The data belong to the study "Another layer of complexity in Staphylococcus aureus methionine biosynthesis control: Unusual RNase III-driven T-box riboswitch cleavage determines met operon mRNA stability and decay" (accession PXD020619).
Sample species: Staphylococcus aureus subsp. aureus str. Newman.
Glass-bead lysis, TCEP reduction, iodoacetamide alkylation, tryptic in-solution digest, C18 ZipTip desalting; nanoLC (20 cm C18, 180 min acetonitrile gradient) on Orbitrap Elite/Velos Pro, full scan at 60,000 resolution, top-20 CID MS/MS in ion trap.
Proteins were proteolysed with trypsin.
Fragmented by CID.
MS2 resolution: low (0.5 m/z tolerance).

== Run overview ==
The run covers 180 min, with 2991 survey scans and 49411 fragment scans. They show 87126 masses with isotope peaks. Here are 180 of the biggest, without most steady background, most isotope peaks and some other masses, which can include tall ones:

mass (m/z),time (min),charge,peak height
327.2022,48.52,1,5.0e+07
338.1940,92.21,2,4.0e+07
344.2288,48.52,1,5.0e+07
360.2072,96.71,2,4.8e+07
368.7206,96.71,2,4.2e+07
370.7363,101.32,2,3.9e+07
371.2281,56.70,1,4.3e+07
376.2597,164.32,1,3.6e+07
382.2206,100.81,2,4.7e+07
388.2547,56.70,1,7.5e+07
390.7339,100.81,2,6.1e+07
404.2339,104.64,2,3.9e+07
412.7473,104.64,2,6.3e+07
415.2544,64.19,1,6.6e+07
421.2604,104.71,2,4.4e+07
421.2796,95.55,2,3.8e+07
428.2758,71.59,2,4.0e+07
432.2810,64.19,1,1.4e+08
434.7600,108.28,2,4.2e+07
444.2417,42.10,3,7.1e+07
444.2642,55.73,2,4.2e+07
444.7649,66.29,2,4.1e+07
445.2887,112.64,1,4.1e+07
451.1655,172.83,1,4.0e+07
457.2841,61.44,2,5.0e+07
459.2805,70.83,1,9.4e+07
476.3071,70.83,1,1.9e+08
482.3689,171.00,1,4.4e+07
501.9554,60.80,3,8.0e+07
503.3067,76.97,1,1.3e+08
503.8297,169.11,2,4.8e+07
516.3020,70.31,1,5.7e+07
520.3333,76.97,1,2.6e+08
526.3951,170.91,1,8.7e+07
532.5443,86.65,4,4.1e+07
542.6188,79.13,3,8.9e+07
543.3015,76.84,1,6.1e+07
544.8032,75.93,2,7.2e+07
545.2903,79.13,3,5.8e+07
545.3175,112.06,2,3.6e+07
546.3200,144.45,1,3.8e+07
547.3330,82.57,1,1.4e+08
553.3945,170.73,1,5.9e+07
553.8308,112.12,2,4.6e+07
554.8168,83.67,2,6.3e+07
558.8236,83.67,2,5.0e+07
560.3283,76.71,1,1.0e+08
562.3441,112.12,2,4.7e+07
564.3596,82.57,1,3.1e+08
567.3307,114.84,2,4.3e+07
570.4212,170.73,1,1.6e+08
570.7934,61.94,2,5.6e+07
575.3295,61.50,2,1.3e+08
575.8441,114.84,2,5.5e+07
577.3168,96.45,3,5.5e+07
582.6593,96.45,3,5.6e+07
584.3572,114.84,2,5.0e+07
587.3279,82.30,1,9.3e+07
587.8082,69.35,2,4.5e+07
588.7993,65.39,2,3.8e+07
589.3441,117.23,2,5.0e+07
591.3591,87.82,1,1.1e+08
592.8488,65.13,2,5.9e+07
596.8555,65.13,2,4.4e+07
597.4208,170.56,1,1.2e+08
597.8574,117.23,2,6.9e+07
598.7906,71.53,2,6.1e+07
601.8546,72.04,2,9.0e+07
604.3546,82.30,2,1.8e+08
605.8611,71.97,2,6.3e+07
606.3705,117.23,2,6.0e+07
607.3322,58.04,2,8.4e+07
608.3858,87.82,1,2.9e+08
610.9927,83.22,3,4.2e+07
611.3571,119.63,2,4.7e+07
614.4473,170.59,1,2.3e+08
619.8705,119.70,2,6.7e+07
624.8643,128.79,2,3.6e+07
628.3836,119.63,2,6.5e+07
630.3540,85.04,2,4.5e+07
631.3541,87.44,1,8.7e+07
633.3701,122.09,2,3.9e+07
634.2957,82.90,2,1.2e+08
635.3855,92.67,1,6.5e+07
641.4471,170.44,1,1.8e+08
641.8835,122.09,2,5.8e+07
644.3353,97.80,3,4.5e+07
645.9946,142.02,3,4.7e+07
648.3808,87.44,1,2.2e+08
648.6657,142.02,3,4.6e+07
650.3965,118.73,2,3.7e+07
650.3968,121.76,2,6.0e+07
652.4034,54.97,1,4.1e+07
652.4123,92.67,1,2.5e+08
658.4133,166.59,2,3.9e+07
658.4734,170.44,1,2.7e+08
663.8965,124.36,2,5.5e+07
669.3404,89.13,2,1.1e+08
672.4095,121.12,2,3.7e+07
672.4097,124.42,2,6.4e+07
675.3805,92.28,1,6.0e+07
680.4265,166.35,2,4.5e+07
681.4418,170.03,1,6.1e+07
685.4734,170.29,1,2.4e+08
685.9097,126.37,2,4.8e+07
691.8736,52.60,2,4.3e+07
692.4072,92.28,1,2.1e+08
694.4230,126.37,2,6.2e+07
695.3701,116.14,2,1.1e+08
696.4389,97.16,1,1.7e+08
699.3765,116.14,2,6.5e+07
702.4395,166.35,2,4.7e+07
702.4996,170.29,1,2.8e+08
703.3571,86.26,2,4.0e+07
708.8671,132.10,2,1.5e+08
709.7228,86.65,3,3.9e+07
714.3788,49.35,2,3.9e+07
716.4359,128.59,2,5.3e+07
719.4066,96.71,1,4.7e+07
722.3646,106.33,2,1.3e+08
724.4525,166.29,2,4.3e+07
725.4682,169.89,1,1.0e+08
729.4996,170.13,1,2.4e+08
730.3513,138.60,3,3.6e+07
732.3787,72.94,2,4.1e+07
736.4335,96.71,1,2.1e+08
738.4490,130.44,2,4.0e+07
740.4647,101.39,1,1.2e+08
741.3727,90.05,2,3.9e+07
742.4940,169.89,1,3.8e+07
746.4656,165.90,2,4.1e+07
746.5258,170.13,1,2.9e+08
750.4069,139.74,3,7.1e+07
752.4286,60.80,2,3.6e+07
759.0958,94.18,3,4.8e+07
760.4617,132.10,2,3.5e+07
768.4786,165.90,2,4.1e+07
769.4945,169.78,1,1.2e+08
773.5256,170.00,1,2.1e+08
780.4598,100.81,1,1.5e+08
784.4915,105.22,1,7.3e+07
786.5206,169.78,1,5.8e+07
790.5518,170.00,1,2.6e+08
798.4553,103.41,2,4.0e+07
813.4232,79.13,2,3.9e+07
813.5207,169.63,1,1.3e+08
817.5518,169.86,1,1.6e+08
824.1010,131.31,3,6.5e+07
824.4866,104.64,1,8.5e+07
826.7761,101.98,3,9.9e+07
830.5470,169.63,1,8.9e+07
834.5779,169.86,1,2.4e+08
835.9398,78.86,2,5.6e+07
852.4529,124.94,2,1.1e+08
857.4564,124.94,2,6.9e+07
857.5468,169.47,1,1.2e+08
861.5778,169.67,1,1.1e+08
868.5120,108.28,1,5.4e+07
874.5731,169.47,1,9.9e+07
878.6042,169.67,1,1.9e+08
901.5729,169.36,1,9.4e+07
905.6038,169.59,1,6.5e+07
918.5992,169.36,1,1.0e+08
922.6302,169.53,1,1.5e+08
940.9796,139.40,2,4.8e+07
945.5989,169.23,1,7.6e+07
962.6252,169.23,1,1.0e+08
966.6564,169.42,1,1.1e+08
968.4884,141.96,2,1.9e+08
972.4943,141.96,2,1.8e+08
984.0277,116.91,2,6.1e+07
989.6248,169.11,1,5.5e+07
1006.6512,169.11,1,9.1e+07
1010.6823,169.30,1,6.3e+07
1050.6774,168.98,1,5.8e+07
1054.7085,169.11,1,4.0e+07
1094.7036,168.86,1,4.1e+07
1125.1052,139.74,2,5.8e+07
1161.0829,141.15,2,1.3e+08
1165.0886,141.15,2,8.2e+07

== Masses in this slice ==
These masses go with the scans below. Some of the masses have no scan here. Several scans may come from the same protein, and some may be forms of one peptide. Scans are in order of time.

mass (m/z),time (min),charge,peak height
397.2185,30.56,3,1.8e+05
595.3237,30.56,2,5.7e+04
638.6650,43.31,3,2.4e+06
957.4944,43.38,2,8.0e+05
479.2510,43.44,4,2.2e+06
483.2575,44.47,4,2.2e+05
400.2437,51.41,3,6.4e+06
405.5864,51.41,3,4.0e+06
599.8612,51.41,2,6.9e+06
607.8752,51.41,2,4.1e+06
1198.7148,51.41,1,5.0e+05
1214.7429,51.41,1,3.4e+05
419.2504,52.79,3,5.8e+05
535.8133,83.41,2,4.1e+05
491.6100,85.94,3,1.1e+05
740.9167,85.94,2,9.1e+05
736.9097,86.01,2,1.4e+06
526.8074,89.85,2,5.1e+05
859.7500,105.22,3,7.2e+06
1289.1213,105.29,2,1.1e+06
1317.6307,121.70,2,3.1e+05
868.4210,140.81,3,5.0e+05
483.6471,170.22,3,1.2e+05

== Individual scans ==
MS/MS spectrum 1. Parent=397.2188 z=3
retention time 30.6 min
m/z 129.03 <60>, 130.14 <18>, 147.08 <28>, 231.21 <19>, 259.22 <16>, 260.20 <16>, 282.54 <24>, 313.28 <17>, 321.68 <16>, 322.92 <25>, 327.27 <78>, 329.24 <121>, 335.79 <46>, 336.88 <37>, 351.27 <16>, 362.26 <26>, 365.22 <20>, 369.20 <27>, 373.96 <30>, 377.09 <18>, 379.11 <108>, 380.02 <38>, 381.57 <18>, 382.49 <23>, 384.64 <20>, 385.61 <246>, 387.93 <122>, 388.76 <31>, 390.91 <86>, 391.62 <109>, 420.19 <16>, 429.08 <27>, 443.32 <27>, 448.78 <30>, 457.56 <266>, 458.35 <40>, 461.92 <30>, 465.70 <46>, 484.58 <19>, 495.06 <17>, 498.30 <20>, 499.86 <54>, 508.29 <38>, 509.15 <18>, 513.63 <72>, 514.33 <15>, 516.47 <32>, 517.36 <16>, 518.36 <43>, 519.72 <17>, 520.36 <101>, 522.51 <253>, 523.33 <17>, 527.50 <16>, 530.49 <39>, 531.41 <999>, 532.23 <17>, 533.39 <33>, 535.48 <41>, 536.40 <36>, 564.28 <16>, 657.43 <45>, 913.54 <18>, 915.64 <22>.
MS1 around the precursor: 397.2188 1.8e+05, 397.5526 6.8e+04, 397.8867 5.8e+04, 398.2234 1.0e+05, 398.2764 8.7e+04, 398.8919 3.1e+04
Top candidate: KFGTVHEMIK
Reliability: 0.99
Other possibilities: none close
What each peak is:
147.08	y1
329.24	y5(2+)
335.79	b6(2+)
379.11	y6(2+)
465.70	b8(2+)
520.36	y4
522.51	b9(2+) or y9-H2O(2+)
531.41	y9(2+)
533.39	b5
657.43	y5

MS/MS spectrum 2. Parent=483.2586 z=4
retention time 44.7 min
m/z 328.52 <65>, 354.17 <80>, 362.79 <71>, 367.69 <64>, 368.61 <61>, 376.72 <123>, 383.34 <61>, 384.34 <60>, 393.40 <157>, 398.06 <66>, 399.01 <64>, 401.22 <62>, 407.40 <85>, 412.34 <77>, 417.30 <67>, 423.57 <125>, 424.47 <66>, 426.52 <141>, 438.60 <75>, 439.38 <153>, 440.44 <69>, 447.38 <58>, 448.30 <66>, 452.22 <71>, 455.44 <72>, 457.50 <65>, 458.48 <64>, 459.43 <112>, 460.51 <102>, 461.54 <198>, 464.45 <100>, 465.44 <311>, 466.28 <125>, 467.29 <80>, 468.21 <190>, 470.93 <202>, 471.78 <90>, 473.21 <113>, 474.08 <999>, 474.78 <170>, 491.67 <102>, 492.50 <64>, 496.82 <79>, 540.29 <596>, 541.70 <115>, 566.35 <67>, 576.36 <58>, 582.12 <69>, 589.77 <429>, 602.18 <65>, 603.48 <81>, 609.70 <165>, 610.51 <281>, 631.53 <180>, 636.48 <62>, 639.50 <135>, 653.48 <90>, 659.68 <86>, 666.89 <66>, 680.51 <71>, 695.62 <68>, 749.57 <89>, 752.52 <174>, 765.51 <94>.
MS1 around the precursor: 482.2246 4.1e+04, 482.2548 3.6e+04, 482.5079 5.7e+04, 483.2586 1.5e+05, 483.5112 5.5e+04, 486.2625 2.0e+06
Top candidate: TSHITIVVSDGK[Label:13C(6)15N(2)]EEAK[Label:13C(6)15N(2)]EA
Reliability: 0.55
Other possibilities: something unlisted, 0.45
What each peak is:
426.52	y4 or b8(2+)
439.38	b4
540.29	b5 or y10(2+)
589.77	y11(2+)
639.50	y12(2+)
653.48	b6
752.52	b7

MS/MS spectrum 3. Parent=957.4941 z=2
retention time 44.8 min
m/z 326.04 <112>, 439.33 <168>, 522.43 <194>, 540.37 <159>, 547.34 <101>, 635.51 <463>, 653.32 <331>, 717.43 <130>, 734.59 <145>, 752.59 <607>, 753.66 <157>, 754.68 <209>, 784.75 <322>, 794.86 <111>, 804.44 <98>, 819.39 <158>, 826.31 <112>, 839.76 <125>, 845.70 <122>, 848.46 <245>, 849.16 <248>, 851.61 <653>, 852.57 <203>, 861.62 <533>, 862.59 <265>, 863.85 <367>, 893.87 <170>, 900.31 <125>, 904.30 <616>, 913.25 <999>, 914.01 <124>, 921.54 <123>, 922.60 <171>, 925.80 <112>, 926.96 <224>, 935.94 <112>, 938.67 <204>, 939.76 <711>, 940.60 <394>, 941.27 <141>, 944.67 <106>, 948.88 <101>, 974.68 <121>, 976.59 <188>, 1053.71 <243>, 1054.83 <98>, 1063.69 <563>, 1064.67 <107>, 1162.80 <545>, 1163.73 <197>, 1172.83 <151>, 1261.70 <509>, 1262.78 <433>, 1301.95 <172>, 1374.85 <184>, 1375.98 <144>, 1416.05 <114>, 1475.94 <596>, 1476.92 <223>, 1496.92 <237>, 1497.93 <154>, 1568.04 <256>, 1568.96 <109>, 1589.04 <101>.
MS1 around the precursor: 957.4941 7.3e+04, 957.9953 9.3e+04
Top candidate: TSHITIVVSDGKEEAKEA
Reliability: 0.99
Other possibilities: none close
What each peak is:
439.33	b4
522.43	b5-H2O
540.37	b5
547.34	y5
635.51	b6-H2O
653.32	b6
734.59	b7-H2O
752.59	b7
753.66	b7 M+1
784.75	b15(2+)
804.44	y7
851.61	b8
852.57	b8 M+1
861.62	y8
862.59	y8 M+1
863.85	y16(2+)
913.25	b17(2+)
938.67	b9
948.88	precursor-H2O(2+)
976.59	y9
1053.71	b10
1054.83	b10 M+1
1063.69	y10
1064.67	y10 M+1
1162.80	y11
1163.73	y11 M+1
1261.70	y12
1262.78	y12 M+1
1374.85	y13
1375.98	y13 M+1
1475.94	y14
1476.92	y14 M+1
1496.92	b14
1497.93	b14 M+1
1568.04	b15
1568.96	b15 M+1
1589.04	y15

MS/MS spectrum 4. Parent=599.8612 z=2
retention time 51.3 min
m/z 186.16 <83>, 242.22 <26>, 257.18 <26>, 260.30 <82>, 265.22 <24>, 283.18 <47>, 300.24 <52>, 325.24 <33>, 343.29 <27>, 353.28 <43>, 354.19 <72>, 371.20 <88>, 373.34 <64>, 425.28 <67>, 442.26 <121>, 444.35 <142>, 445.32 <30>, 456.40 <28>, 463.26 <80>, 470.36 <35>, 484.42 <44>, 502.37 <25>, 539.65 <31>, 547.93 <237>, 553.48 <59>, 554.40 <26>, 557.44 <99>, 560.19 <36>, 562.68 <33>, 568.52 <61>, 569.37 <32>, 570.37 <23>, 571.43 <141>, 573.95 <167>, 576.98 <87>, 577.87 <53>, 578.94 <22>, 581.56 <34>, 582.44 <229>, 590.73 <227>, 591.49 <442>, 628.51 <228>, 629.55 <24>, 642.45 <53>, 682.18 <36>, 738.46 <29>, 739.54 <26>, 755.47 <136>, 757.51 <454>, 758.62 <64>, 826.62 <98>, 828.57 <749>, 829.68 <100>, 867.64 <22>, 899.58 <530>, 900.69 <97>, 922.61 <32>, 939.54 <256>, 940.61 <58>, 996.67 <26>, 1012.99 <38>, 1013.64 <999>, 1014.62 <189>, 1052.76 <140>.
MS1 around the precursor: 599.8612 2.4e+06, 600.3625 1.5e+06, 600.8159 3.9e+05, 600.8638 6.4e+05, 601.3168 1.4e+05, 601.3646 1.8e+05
Top candidate: GKNAAEAIAILK
Reliability: 0.99
Other possibilities: none close
What each peak is:
186.16	b2
242.22	y2-H2O
260.30	y2
283.18	b3-NH3
300.24	b3
343.29	a4
353.28	b4-H2O
354.19	b4-NH3
371.20	b4
373.34	y3
425.28	b5-NH3
442.26	b5
444.35	y4
445.32	y4 M+1
557.44	y5
571.43	y11(2+) or b6
590.73	precursor-H2O(2+)
628.51	y6
629.55	y6 M+1
642.45	b7
738.46	b8-NH3
755.47	b8
757.51	y7
758.62	y7 M+1
826.62	b9
828.57	y8
829.68	y8 M+1
899.58	y9
900.69	y9 M+1
922.61	b10-NH3
939.54	b10
940.61	b10 M+1
996.67	y10-NH3
1013.64	y10
1014.62	y10 M+1
1052.76	b11

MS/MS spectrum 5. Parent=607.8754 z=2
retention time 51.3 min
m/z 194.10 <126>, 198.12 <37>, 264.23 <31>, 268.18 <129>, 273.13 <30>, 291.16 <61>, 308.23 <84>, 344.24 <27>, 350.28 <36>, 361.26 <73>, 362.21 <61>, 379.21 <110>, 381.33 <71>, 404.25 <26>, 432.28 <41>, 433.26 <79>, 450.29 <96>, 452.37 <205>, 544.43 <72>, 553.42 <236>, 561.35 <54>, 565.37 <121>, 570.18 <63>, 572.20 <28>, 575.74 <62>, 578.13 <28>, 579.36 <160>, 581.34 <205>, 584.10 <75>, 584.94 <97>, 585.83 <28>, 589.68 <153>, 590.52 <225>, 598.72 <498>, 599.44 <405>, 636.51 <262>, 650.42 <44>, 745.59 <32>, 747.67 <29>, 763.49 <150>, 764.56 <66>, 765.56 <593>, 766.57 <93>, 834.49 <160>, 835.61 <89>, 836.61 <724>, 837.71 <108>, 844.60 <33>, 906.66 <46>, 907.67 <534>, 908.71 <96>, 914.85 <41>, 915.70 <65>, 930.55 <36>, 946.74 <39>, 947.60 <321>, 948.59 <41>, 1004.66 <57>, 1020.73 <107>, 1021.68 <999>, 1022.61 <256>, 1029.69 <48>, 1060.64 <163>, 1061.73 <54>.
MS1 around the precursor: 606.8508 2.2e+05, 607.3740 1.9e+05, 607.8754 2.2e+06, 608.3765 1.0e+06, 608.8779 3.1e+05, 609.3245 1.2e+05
Top candidate: GK[Label:13C(6)15N(2)]NAAEAIAILK[Label:13C(6)15N(2)]
Reliability: 0.99
Other possibilities: none close
What each peak is:
194.10	b2
268.18	y2
291.16	b3-NH3
308.23	b3
361.26	b4-H2O
379.21	b4
381.33	y3
432.28	b5-H2O
433.26	b5-NH3
450.29	b5
452.37	y4
561.35	b6-H2O
565.37	y5
579.36	b6
598.72	precursor-H2O(2+)
636.51	y6
650.42	b7
745.59	b8-H2O
763.49	b8
764.56	b8 M+1
765.56	y7
766.57	y7 M+1
834.49	b9
835.61	b9 M+1
836.61	y8
837.71	y8 M+1
907.67	y9
908.71	y9 M+1
930.55	b10-NH3
947.60	b10
948.59	b10 M+1
1004.66	y10-NH3
1021.68	y10
1022.61	y10 M+1
1060.64	b11
1061.73	b11 M+1

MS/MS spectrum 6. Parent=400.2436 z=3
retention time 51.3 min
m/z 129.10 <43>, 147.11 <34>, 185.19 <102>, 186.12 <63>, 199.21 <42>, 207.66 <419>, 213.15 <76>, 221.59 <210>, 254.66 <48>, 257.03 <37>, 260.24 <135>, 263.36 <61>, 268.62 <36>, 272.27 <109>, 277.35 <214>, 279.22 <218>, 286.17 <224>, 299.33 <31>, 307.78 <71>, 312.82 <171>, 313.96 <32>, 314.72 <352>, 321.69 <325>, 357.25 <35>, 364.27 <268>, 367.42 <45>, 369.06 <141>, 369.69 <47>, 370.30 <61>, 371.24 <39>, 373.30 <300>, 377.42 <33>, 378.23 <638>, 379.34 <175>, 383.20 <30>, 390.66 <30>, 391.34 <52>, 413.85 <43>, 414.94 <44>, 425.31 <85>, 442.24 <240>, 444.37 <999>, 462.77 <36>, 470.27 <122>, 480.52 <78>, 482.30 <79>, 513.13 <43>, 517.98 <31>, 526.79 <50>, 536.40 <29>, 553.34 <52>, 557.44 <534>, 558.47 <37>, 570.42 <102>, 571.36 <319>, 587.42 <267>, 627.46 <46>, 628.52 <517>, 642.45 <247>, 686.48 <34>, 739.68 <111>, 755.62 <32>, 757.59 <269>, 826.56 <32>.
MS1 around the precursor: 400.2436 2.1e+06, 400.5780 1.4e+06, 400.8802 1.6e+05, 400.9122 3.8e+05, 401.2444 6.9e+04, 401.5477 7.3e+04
The same neutral mass as scan 4, in a different charge state and at about the same time. The peaks in common include scan 4's b7, b9, y2, y3, y4, y5, y6 and y7.
Top candidate: GKNAAEAIAILK
Reliability: 0.99
Other possibilities: none close
What each peak is:
129.10	y1-H2O
147.11	y1
221.59	b5(2+)
260.24	y2
272.27	a3
277.35	b6-H2O(2+)
279.22	y5(2+)
286.17	b6(2+)
312.82	b7-H2O(2+)
314.72	y6(2+)
321.69	b7(2+)
373.30	y3
378.23	b8(2+)
413.85	b9(2+)
414.94	y8(2+)
425.31	b5-NH3
442.24	b5
444.37	y4
470.27	b10(2+)
553.34	b6-H2O
557.44	y5
558.47	y5 M+1
571.36	b6 or y11(2+)
628.52	y6
642.45	b7
757.59	y7
826.56	b9

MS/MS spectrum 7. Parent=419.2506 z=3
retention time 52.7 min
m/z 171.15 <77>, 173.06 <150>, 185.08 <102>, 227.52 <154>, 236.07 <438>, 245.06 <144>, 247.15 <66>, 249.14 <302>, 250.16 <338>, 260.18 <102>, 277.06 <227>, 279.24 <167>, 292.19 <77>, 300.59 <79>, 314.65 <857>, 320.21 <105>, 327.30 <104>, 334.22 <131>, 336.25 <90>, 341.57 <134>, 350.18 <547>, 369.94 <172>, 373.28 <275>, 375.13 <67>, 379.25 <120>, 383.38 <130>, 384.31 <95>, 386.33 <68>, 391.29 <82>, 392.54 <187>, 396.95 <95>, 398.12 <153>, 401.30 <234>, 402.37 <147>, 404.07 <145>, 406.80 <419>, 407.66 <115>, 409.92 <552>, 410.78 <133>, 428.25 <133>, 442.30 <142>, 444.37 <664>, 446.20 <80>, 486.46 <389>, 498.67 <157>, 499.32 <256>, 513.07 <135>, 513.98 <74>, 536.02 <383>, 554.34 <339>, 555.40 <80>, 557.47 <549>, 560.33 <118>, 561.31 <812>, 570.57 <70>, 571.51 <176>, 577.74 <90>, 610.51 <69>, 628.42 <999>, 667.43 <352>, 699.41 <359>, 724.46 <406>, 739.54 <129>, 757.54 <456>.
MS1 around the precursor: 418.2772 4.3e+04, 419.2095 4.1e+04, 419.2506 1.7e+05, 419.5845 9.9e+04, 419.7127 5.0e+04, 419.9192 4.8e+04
Top candidate: [Carbamidomethyl]-GKNAAEAIAILK
Reliability: 0.45
Other possibilities: something unlisted, 0.55
What each peak is:
250.16	b5(2+)
260.18	y2
279.24	y5(2+)
314.65	b6(2+) or y6(2+)
350.18	b7(2+)
373.28	y3
379.25	y7(2+)
406.80	b8(2+)
428.25	b4
442.30	b9(2+)
444.37	y4
499.32	b5
557.47	y5
571.51	y11(2+)
628.42	y6 or b6
699.41	b7
757.54	y7

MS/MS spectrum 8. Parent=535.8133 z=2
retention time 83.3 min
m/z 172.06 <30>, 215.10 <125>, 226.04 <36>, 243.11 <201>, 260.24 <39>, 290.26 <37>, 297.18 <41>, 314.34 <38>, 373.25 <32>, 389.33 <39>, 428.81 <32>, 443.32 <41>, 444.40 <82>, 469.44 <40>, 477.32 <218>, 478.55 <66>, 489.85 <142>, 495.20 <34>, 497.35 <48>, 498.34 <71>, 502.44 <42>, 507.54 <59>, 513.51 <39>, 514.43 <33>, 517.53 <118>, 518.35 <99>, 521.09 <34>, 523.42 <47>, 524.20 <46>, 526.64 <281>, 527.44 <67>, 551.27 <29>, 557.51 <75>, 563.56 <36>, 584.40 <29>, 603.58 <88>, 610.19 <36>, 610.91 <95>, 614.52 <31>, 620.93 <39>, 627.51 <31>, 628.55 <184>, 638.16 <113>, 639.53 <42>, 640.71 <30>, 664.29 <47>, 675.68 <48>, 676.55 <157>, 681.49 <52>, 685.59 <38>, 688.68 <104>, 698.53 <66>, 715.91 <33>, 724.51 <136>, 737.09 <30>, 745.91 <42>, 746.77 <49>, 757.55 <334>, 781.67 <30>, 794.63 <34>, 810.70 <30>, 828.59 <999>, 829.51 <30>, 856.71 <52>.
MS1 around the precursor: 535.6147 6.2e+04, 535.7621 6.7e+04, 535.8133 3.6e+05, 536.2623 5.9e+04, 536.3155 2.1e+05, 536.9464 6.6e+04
Top candidate: [Carbamidomethyl]-NAAEAIAILK
Reliability: 0.50
Other possibilities: something unlisted, 0.50
What each peak is:
172.06	b1
215.10	a2
243.11	b2
260.24	y2
297.18	b3-NH3
443.32	b4
444.40	y4
497.35	b5-NH3
526.64	precursor-H2O(2+)
557.51	y5
627.51	b6
628.55	y6
681.49	b7-NH3
698.53	b7
757.55	y7
828.59	y8
829.51	y8 M+1

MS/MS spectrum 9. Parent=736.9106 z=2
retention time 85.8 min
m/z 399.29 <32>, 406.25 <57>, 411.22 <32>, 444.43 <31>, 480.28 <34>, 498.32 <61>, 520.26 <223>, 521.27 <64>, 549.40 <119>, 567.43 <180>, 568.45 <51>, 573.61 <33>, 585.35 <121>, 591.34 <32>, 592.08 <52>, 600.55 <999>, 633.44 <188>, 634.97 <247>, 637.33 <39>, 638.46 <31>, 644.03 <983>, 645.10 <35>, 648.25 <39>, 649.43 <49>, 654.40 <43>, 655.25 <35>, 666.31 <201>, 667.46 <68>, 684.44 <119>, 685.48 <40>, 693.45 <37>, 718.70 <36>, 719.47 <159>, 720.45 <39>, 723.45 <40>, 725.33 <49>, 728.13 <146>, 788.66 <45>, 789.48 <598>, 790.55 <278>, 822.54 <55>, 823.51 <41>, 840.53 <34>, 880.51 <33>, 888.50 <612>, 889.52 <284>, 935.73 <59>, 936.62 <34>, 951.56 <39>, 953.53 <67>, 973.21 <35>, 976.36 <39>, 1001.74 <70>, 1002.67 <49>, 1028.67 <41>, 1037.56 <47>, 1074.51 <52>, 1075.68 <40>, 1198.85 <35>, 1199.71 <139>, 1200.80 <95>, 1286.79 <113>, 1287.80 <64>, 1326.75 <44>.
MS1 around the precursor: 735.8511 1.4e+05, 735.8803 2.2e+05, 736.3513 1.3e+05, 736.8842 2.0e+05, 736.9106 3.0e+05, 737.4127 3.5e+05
Top candidate: SVSPTIVGVINMQK
Reliability: 0.99
Other possibilities: none close
What each peak is:
406.25	y3
520.26	y4
521.27	y4 M+1
567.43	b6-H2O
568.45	b6-H2O M+1
585.35	b6
600.55	y11(2+)
633.44	y5
634.97	y12-H2O(2+)
644.03	y12(2+)
666.31	b7-H2O
667.46	b7-H2O M+1
684.44	b7
685.48	b7 M+1
693.45	y13(2+)
723.45	b8-H2O
728.13	precursor-H2O(2+)
789.48	y7
790.55	y7 M+1
822.54	b9-H2O
840.53	b9
888.50	y8
889.52	y8 M+1
953.53	b10
1001.74	y9
1002.67	y9 M+1
1199.71	y11
1200.80	y11 M+1
1286.79	y12
1287.80	y12 M+1
1326.75	b13

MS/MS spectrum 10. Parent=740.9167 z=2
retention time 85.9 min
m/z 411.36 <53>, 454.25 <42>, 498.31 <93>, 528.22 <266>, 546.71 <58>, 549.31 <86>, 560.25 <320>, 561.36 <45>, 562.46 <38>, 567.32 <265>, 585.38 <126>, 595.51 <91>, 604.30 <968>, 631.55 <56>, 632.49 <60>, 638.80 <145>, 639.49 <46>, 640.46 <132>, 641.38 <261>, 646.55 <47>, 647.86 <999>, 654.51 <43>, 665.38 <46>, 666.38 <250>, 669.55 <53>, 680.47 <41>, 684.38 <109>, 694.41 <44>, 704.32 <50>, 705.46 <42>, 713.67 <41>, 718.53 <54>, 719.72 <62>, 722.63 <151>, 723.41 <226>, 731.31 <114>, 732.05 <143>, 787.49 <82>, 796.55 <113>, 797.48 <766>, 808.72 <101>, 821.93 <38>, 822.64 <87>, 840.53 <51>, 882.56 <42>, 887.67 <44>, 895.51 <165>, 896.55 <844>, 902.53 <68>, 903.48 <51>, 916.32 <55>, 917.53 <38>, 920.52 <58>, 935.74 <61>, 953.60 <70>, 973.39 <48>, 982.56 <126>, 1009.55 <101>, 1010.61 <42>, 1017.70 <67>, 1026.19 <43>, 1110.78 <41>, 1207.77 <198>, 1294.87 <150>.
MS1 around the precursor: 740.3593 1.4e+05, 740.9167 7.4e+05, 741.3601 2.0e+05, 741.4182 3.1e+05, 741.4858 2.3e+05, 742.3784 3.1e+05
Compared with scan 9, this peptide measures about 8.01 Da heavier. Shared peaks include that scan's b6, b7, b9 and b10. Moved by the same mass: scan 9's y4 to 528.22, y5 to 641.38, y7 to 797.48, y8 to 896.55, y9 to 1009.55.
Top candidate: SVSPTIVGVINMQK[Label:13C(6)15N(2)]
Reliability: 0.99
Other possibilities: none close
What each peak is:
454.25	b5-H2O
528.22	y4
567.32	b6-H2O
585.38	b6
595.51	y11-H2O(2+)
604.30	y11(2+)
641.38	y5
647.86	y12(2+)
666.38	b7-H2O
684.38	b7
723.41	b8-H2O or y6-NH3
732.05	precursor-H2O(2+)
797.48	y7
840.53	b9
896.55	y8
935.74	b10-H2O
953.60	b10
1009.55	y9
1010.61	y9 M+1
1110.78	y10
1207.77	y11
1294.87	y12

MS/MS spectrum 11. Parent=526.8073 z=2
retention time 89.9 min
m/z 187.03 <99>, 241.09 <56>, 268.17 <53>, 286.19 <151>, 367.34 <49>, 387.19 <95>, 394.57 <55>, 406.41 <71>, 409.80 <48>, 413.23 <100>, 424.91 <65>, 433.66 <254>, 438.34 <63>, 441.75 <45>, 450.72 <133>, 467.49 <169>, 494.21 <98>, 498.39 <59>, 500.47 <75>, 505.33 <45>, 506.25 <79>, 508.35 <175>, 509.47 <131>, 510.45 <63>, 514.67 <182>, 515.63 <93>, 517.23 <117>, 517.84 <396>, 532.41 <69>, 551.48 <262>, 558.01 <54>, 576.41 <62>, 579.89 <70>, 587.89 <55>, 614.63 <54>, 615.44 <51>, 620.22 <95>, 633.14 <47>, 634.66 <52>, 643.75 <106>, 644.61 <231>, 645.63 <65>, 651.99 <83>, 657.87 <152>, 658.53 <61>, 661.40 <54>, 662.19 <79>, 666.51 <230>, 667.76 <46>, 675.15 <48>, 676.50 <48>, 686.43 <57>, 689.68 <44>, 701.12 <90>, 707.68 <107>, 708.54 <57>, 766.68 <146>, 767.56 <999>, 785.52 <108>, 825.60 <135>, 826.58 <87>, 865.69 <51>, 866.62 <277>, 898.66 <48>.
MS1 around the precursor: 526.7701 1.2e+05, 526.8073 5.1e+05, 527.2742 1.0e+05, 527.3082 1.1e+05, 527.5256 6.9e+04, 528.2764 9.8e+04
Top candidate: DAVTDIAVLK[Label:13C(6)15N(2)]
Reliability: 0.99
Other possibilities: none close
What each peak is:
187.03	b2
286.19	b3
367.34	y3
387.19	b4
438.34	y4
517.84	precursor-H2O(2+)
551.48	y5
666.51	y6
686.43	b7
767.56	y7
785.52	b8
866.62	y8
898.66	b9

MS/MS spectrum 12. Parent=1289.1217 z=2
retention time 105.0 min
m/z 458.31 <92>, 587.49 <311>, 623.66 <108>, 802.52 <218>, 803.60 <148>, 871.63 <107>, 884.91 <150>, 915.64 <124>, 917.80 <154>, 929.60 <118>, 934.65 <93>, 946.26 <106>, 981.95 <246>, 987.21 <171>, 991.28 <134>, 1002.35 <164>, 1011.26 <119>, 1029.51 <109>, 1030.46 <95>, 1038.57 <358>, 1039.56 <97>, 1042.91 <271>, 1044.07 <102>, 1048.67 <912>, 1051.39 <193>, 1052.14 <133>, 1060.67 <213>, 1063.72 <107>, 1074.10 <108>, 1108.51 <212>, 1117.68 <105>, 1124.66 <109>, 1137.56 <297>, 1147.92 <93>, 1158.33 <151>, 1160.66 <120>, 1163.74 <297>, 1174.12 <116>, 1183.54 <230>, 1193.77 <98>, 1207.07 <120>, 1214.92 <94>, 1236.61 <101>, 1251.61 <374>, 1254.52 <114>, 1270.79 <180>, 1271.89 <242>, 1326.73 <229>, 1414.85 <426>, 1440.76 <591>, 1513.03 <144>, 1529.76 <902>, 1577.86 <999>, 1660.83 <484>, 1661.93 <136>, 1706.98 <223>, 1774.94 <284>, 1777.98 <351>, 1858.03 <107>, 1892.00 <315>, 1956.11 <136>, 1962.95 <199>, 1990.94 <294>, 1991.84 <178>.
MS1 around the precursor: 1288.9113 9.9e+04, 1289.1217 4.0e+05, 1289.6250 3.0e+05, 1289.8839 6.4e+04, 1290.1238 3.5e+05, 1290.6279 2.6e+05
Top candidate: VLMSALANAEHNYDMNTDELVVK
Reliability: 0.99
Other possibilities: none close
What each peak is:
458.31	y4
587.49	y5
803.60	y7
871.63	b9
1038.57	y18(2+)
1048.67	y9
1060.67	b19(2+)
1074.10	y19(2+)
1117.68	y20(2+)
1137.56	b11
1163.74	y10
1251.61	b12
1326.73	y11
1414.85	b13
1440.76	y12
1529.76	b14
1577.86	y13
1660.83	b15
1661.93	b15 M+1
1706.98	y14
1774.94	b16
1777.98	y15
1858.03	b17-H2O
1892.00	y16
1962.95	y17
1990.94	b18
1991.84	b18 M+1

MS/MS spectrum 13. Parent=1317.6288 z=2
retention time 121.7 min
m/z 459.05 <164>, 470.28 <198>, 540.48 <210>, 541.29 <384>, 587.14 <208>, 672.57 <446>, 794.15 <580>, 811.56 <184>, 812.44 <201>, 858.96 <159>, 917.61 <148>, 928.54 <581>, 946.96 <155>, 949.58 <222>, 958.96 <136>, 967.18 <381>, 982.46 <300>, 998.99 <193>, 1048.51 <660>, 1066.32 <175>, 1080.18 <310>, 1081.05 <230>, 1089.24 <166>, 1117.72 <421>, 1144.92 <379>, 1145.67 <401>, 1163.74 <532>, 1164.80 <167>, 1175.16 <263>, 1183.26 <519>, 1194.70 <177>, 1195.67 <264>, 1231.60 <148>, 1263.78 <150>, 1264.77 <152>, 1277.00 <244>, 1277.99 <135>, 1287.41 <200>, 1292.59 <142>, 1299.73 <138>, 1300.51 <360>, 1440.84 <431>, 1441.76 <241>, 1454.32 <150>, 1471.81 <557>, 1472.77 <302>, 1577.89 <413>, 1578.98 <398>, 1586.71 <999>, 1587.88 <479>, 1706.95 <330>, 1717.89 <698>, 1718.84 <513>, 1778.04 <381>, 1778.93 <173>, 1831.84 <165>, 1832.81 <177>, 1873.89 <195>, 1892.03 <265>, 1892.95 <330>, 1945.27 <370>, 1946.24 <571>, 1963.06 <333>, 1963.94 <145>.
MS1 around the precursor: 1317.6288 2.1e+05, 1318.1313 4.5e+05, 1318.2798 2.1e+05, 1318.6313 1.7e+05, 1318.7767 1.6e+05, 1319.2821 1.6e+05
Relative to scan 12, the neutral mass is about 57.01 Da heavier. The peaks in common include scan 12's y10, y12, y13, y14, y15, y16, y17 and y20(2+). Moved by the same mass: that scan's b9 to 928.54, b11 to 1194.70, b13 to 1471.81, b15 to 1717.89, b16 to 1831.84.
Top candidate: [Carbamidomethyl]-VLMSALANAEHNYDMNTDELVVK
Reliability: 0.70
Other possibilities: something unlisted, 0.30
What each peak is:
470.28	b4-H2O
672.57	b6
794.15	b14(2+)
917.61	y8
928.54	b9
967.18	b17(2+)
1048.51	y9
1089.24	b19(2+)
1117.72	y20(2+)
1145.67	b20(2+) or y10-H2O
1163.74	y10
1164.80	y10 M+1
1183.26	y21(2+)
1194.70	b11
1440.84	y12
1441.76	y12 M+1
1471.81	b13
1472.77	b13 M+1
1577.89	y13
1578.98	y13 M+1
1706.95	y14
1717.89	b15
1718.84	b15 M+1
1778.04	y15
1778.93	y15 M+1
1831.84	b16
1832.81	b16 M+1
1873.89	y16-H2O
1892.03	y16
1892.95	y16 M+1
1963.06	y17
1963.94	y17 M+1

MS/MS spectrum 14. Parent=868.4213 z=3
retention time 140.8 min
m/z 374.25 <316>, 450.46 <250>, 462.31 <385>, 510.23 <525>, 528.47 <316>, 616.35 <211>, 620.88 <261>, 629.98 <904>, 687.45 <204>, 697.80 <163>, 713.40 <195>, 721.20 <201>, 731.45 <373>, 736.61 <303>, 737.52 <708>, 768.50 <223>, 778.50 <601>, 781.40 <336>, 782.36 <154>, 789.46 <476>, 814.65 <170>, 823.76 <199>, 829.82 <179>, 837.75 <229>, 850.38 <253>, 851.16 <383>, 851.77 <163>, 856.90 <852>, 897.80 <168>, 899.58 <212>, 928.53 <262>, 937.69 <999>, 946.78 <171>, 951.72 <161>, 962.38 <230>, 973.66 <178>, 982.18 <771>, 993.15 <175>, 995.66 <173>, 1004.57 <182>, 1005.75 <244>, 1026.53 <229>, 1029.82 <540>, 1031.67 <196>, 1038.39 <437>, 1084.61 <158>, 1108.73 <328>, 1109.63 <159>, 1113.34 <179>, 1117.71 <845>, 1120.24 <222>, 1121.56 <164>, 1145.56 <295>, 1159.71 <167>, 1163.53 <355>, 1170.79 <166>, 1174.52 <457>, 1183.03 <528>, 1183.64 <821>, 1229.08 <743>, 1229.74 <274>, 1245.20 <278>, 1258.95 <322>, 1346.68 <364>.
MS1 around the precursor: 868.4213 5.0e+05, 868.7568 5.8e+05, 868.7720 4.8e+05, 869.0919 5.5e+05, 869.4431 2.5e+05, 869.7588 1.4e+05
Top candidate: [Delta:H(2)C(2)]-VLMSALANAEHNYDMNTDELVVK
Reliability: 0.85
Other possibilities: something unlisted, 0.15
What each peak is:
510.23	b5-H2O
721.20	y12(2+) or b13(2+)
778.50	b14(2+)
789.46	y13(2+)
946.78	y16(2+)
951.72	b17(2+)
982.18	y17(2+)
1026.53	b10
1038.39	y18(2+)
1117.71	y20(2+)
1145.56	y10-H2O or b11-H2O
1163.53	y10 or b11
1183.03	y21(2+)
1229.08	b22(2+)

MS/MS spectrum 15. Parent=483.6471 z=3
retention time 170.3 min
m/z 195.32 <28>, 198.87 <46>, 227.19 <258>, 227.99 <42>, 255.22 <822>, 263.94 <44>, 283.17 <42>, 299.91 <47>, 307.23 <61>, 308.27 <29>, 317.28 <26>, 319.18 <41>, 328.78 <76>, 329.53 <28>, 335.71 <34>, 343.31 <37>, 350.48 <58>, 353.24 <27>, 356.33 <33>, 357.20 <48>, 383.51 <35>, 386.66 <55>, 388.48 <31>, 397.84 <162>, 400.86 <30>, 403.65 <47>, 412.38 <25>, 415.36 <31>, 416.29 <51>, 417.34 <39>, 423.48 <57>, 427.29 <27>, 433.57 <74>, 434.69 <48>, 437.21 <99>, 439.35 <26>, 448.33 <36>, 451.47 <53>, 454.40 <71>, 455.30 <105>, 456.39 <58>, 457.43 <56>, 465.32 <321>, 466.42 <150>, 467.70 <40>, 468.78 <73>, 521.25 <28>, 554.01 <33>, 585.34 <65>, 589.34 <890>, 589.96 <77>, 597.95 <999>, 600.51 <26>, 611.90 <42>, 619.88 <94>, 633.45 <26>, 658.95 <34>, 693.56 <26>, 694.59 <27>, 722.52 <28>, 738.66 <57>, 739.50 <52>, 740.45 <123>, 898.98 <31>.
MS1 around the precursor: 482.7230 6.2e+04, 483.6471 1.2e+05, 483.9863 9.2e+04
Top candidate: no reliable match

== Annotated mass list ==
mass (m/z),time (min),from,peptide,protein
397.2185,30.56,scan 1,KFGTVHEMIK,Serine protease HtrA-like (A0A0H3K902)
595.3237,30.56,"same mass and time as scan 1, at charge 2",KFGTVHEMIK,Serine protease HtrA-like (A0A0H3K902)
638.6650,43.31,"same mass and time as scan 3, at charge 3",TSHITIVVSDGKEEAKEA,rplV
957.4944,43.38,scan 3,TSHITIVVSDGKEEAKEA,rplV
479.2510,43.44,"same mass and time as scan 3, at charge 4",TSHITIVVSDGKEEAKEA,rplV
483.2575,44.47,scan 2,TSHITIVVSDGK[Label:13C(6)15N(2)]EEAK[Label:13C(6)15N(2)]EA (uncertain),"rplV, if the peptide is right"
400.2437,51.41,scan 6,GKNAAEAIAILK,rplV
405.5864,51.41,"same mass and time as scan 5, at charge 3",GK[Label:13C(6)15N(2)]NAAEAIAILK[Label:13C(6)15N(2)],rplV
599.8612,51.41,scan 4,GKNAAEAIAILK,rplV
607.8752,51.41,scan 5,GK[Label:13C(6)15N(2)]NAAEAIAILK[Label:13C(6)15N(2)],rplV
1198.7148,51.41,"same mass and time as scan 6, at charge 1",GKNAAEAIAILK,rplV
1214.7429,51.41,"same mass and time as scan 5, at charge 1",GK[Label:13C(6)15N(2)]NAAEAIAILK[Label:13C(6)15N(2)],rplV
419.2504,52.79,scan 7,[Carbamidomethyl]-GKNAAEAIAILK (only a guess),"rplV, if the peptide is right"
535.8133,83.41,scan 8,[Carbamidomethyl]-NAAEAIAILK (only a guess),"rplV, if the peptide is right"
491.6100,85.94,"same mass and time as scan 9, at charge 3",SVSPTIVGVINMQK,Serine protease HtrA-like (A0A0H3K902)
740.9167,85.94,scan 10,SVSPTIVGVINMQK[Label:13C(6)15N(2)],Serine protease HtrA-like (A0A0H3K902)
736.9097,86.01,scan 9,SVSPTIVGVINMQK,Serine protease HtrA-like (A0A0H3K902)
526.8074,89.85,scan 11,DAVTDIAVLK[Label:13C(6)15N(2)],Serine protease HtrA-like (A0A0H3K902)
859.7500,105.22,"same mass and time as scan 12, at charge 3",VLMSALANAEHNYDMNTDELVVK,rplV
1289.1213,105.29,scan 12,VLMSALANAEHNYDMNTDELVVK,rplV
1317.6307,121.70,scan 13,[Carbamidomethyl]-VLMSALANAEHNYDMNTDELVVK (uncertain),"rplV, if the peptide is right"
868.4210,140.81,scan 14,[Delta:H(2)C(2)]-VLMSALANAEHNYDMNTDELVVK,rplV
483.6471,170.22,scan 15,unknown,-

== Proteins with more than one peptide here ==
- Scans 1, 9, 10 and 11: 3 peptides of Serine protease HtrA-like (NWMN_1621, A0A0H3K902). These scans cover residues 81-104 and 170-179 of its 424 residues.
- Scans 3, 4, 5, 6, 12 and 14: 3 peptides of Large ribosomal subunit protein uL22 (rplV, A6QJ87). These scans cover residues 26-37, 50-72 and 100-117 of its 117 residues. Scans 2, 7, 8 and 13 may belong here too.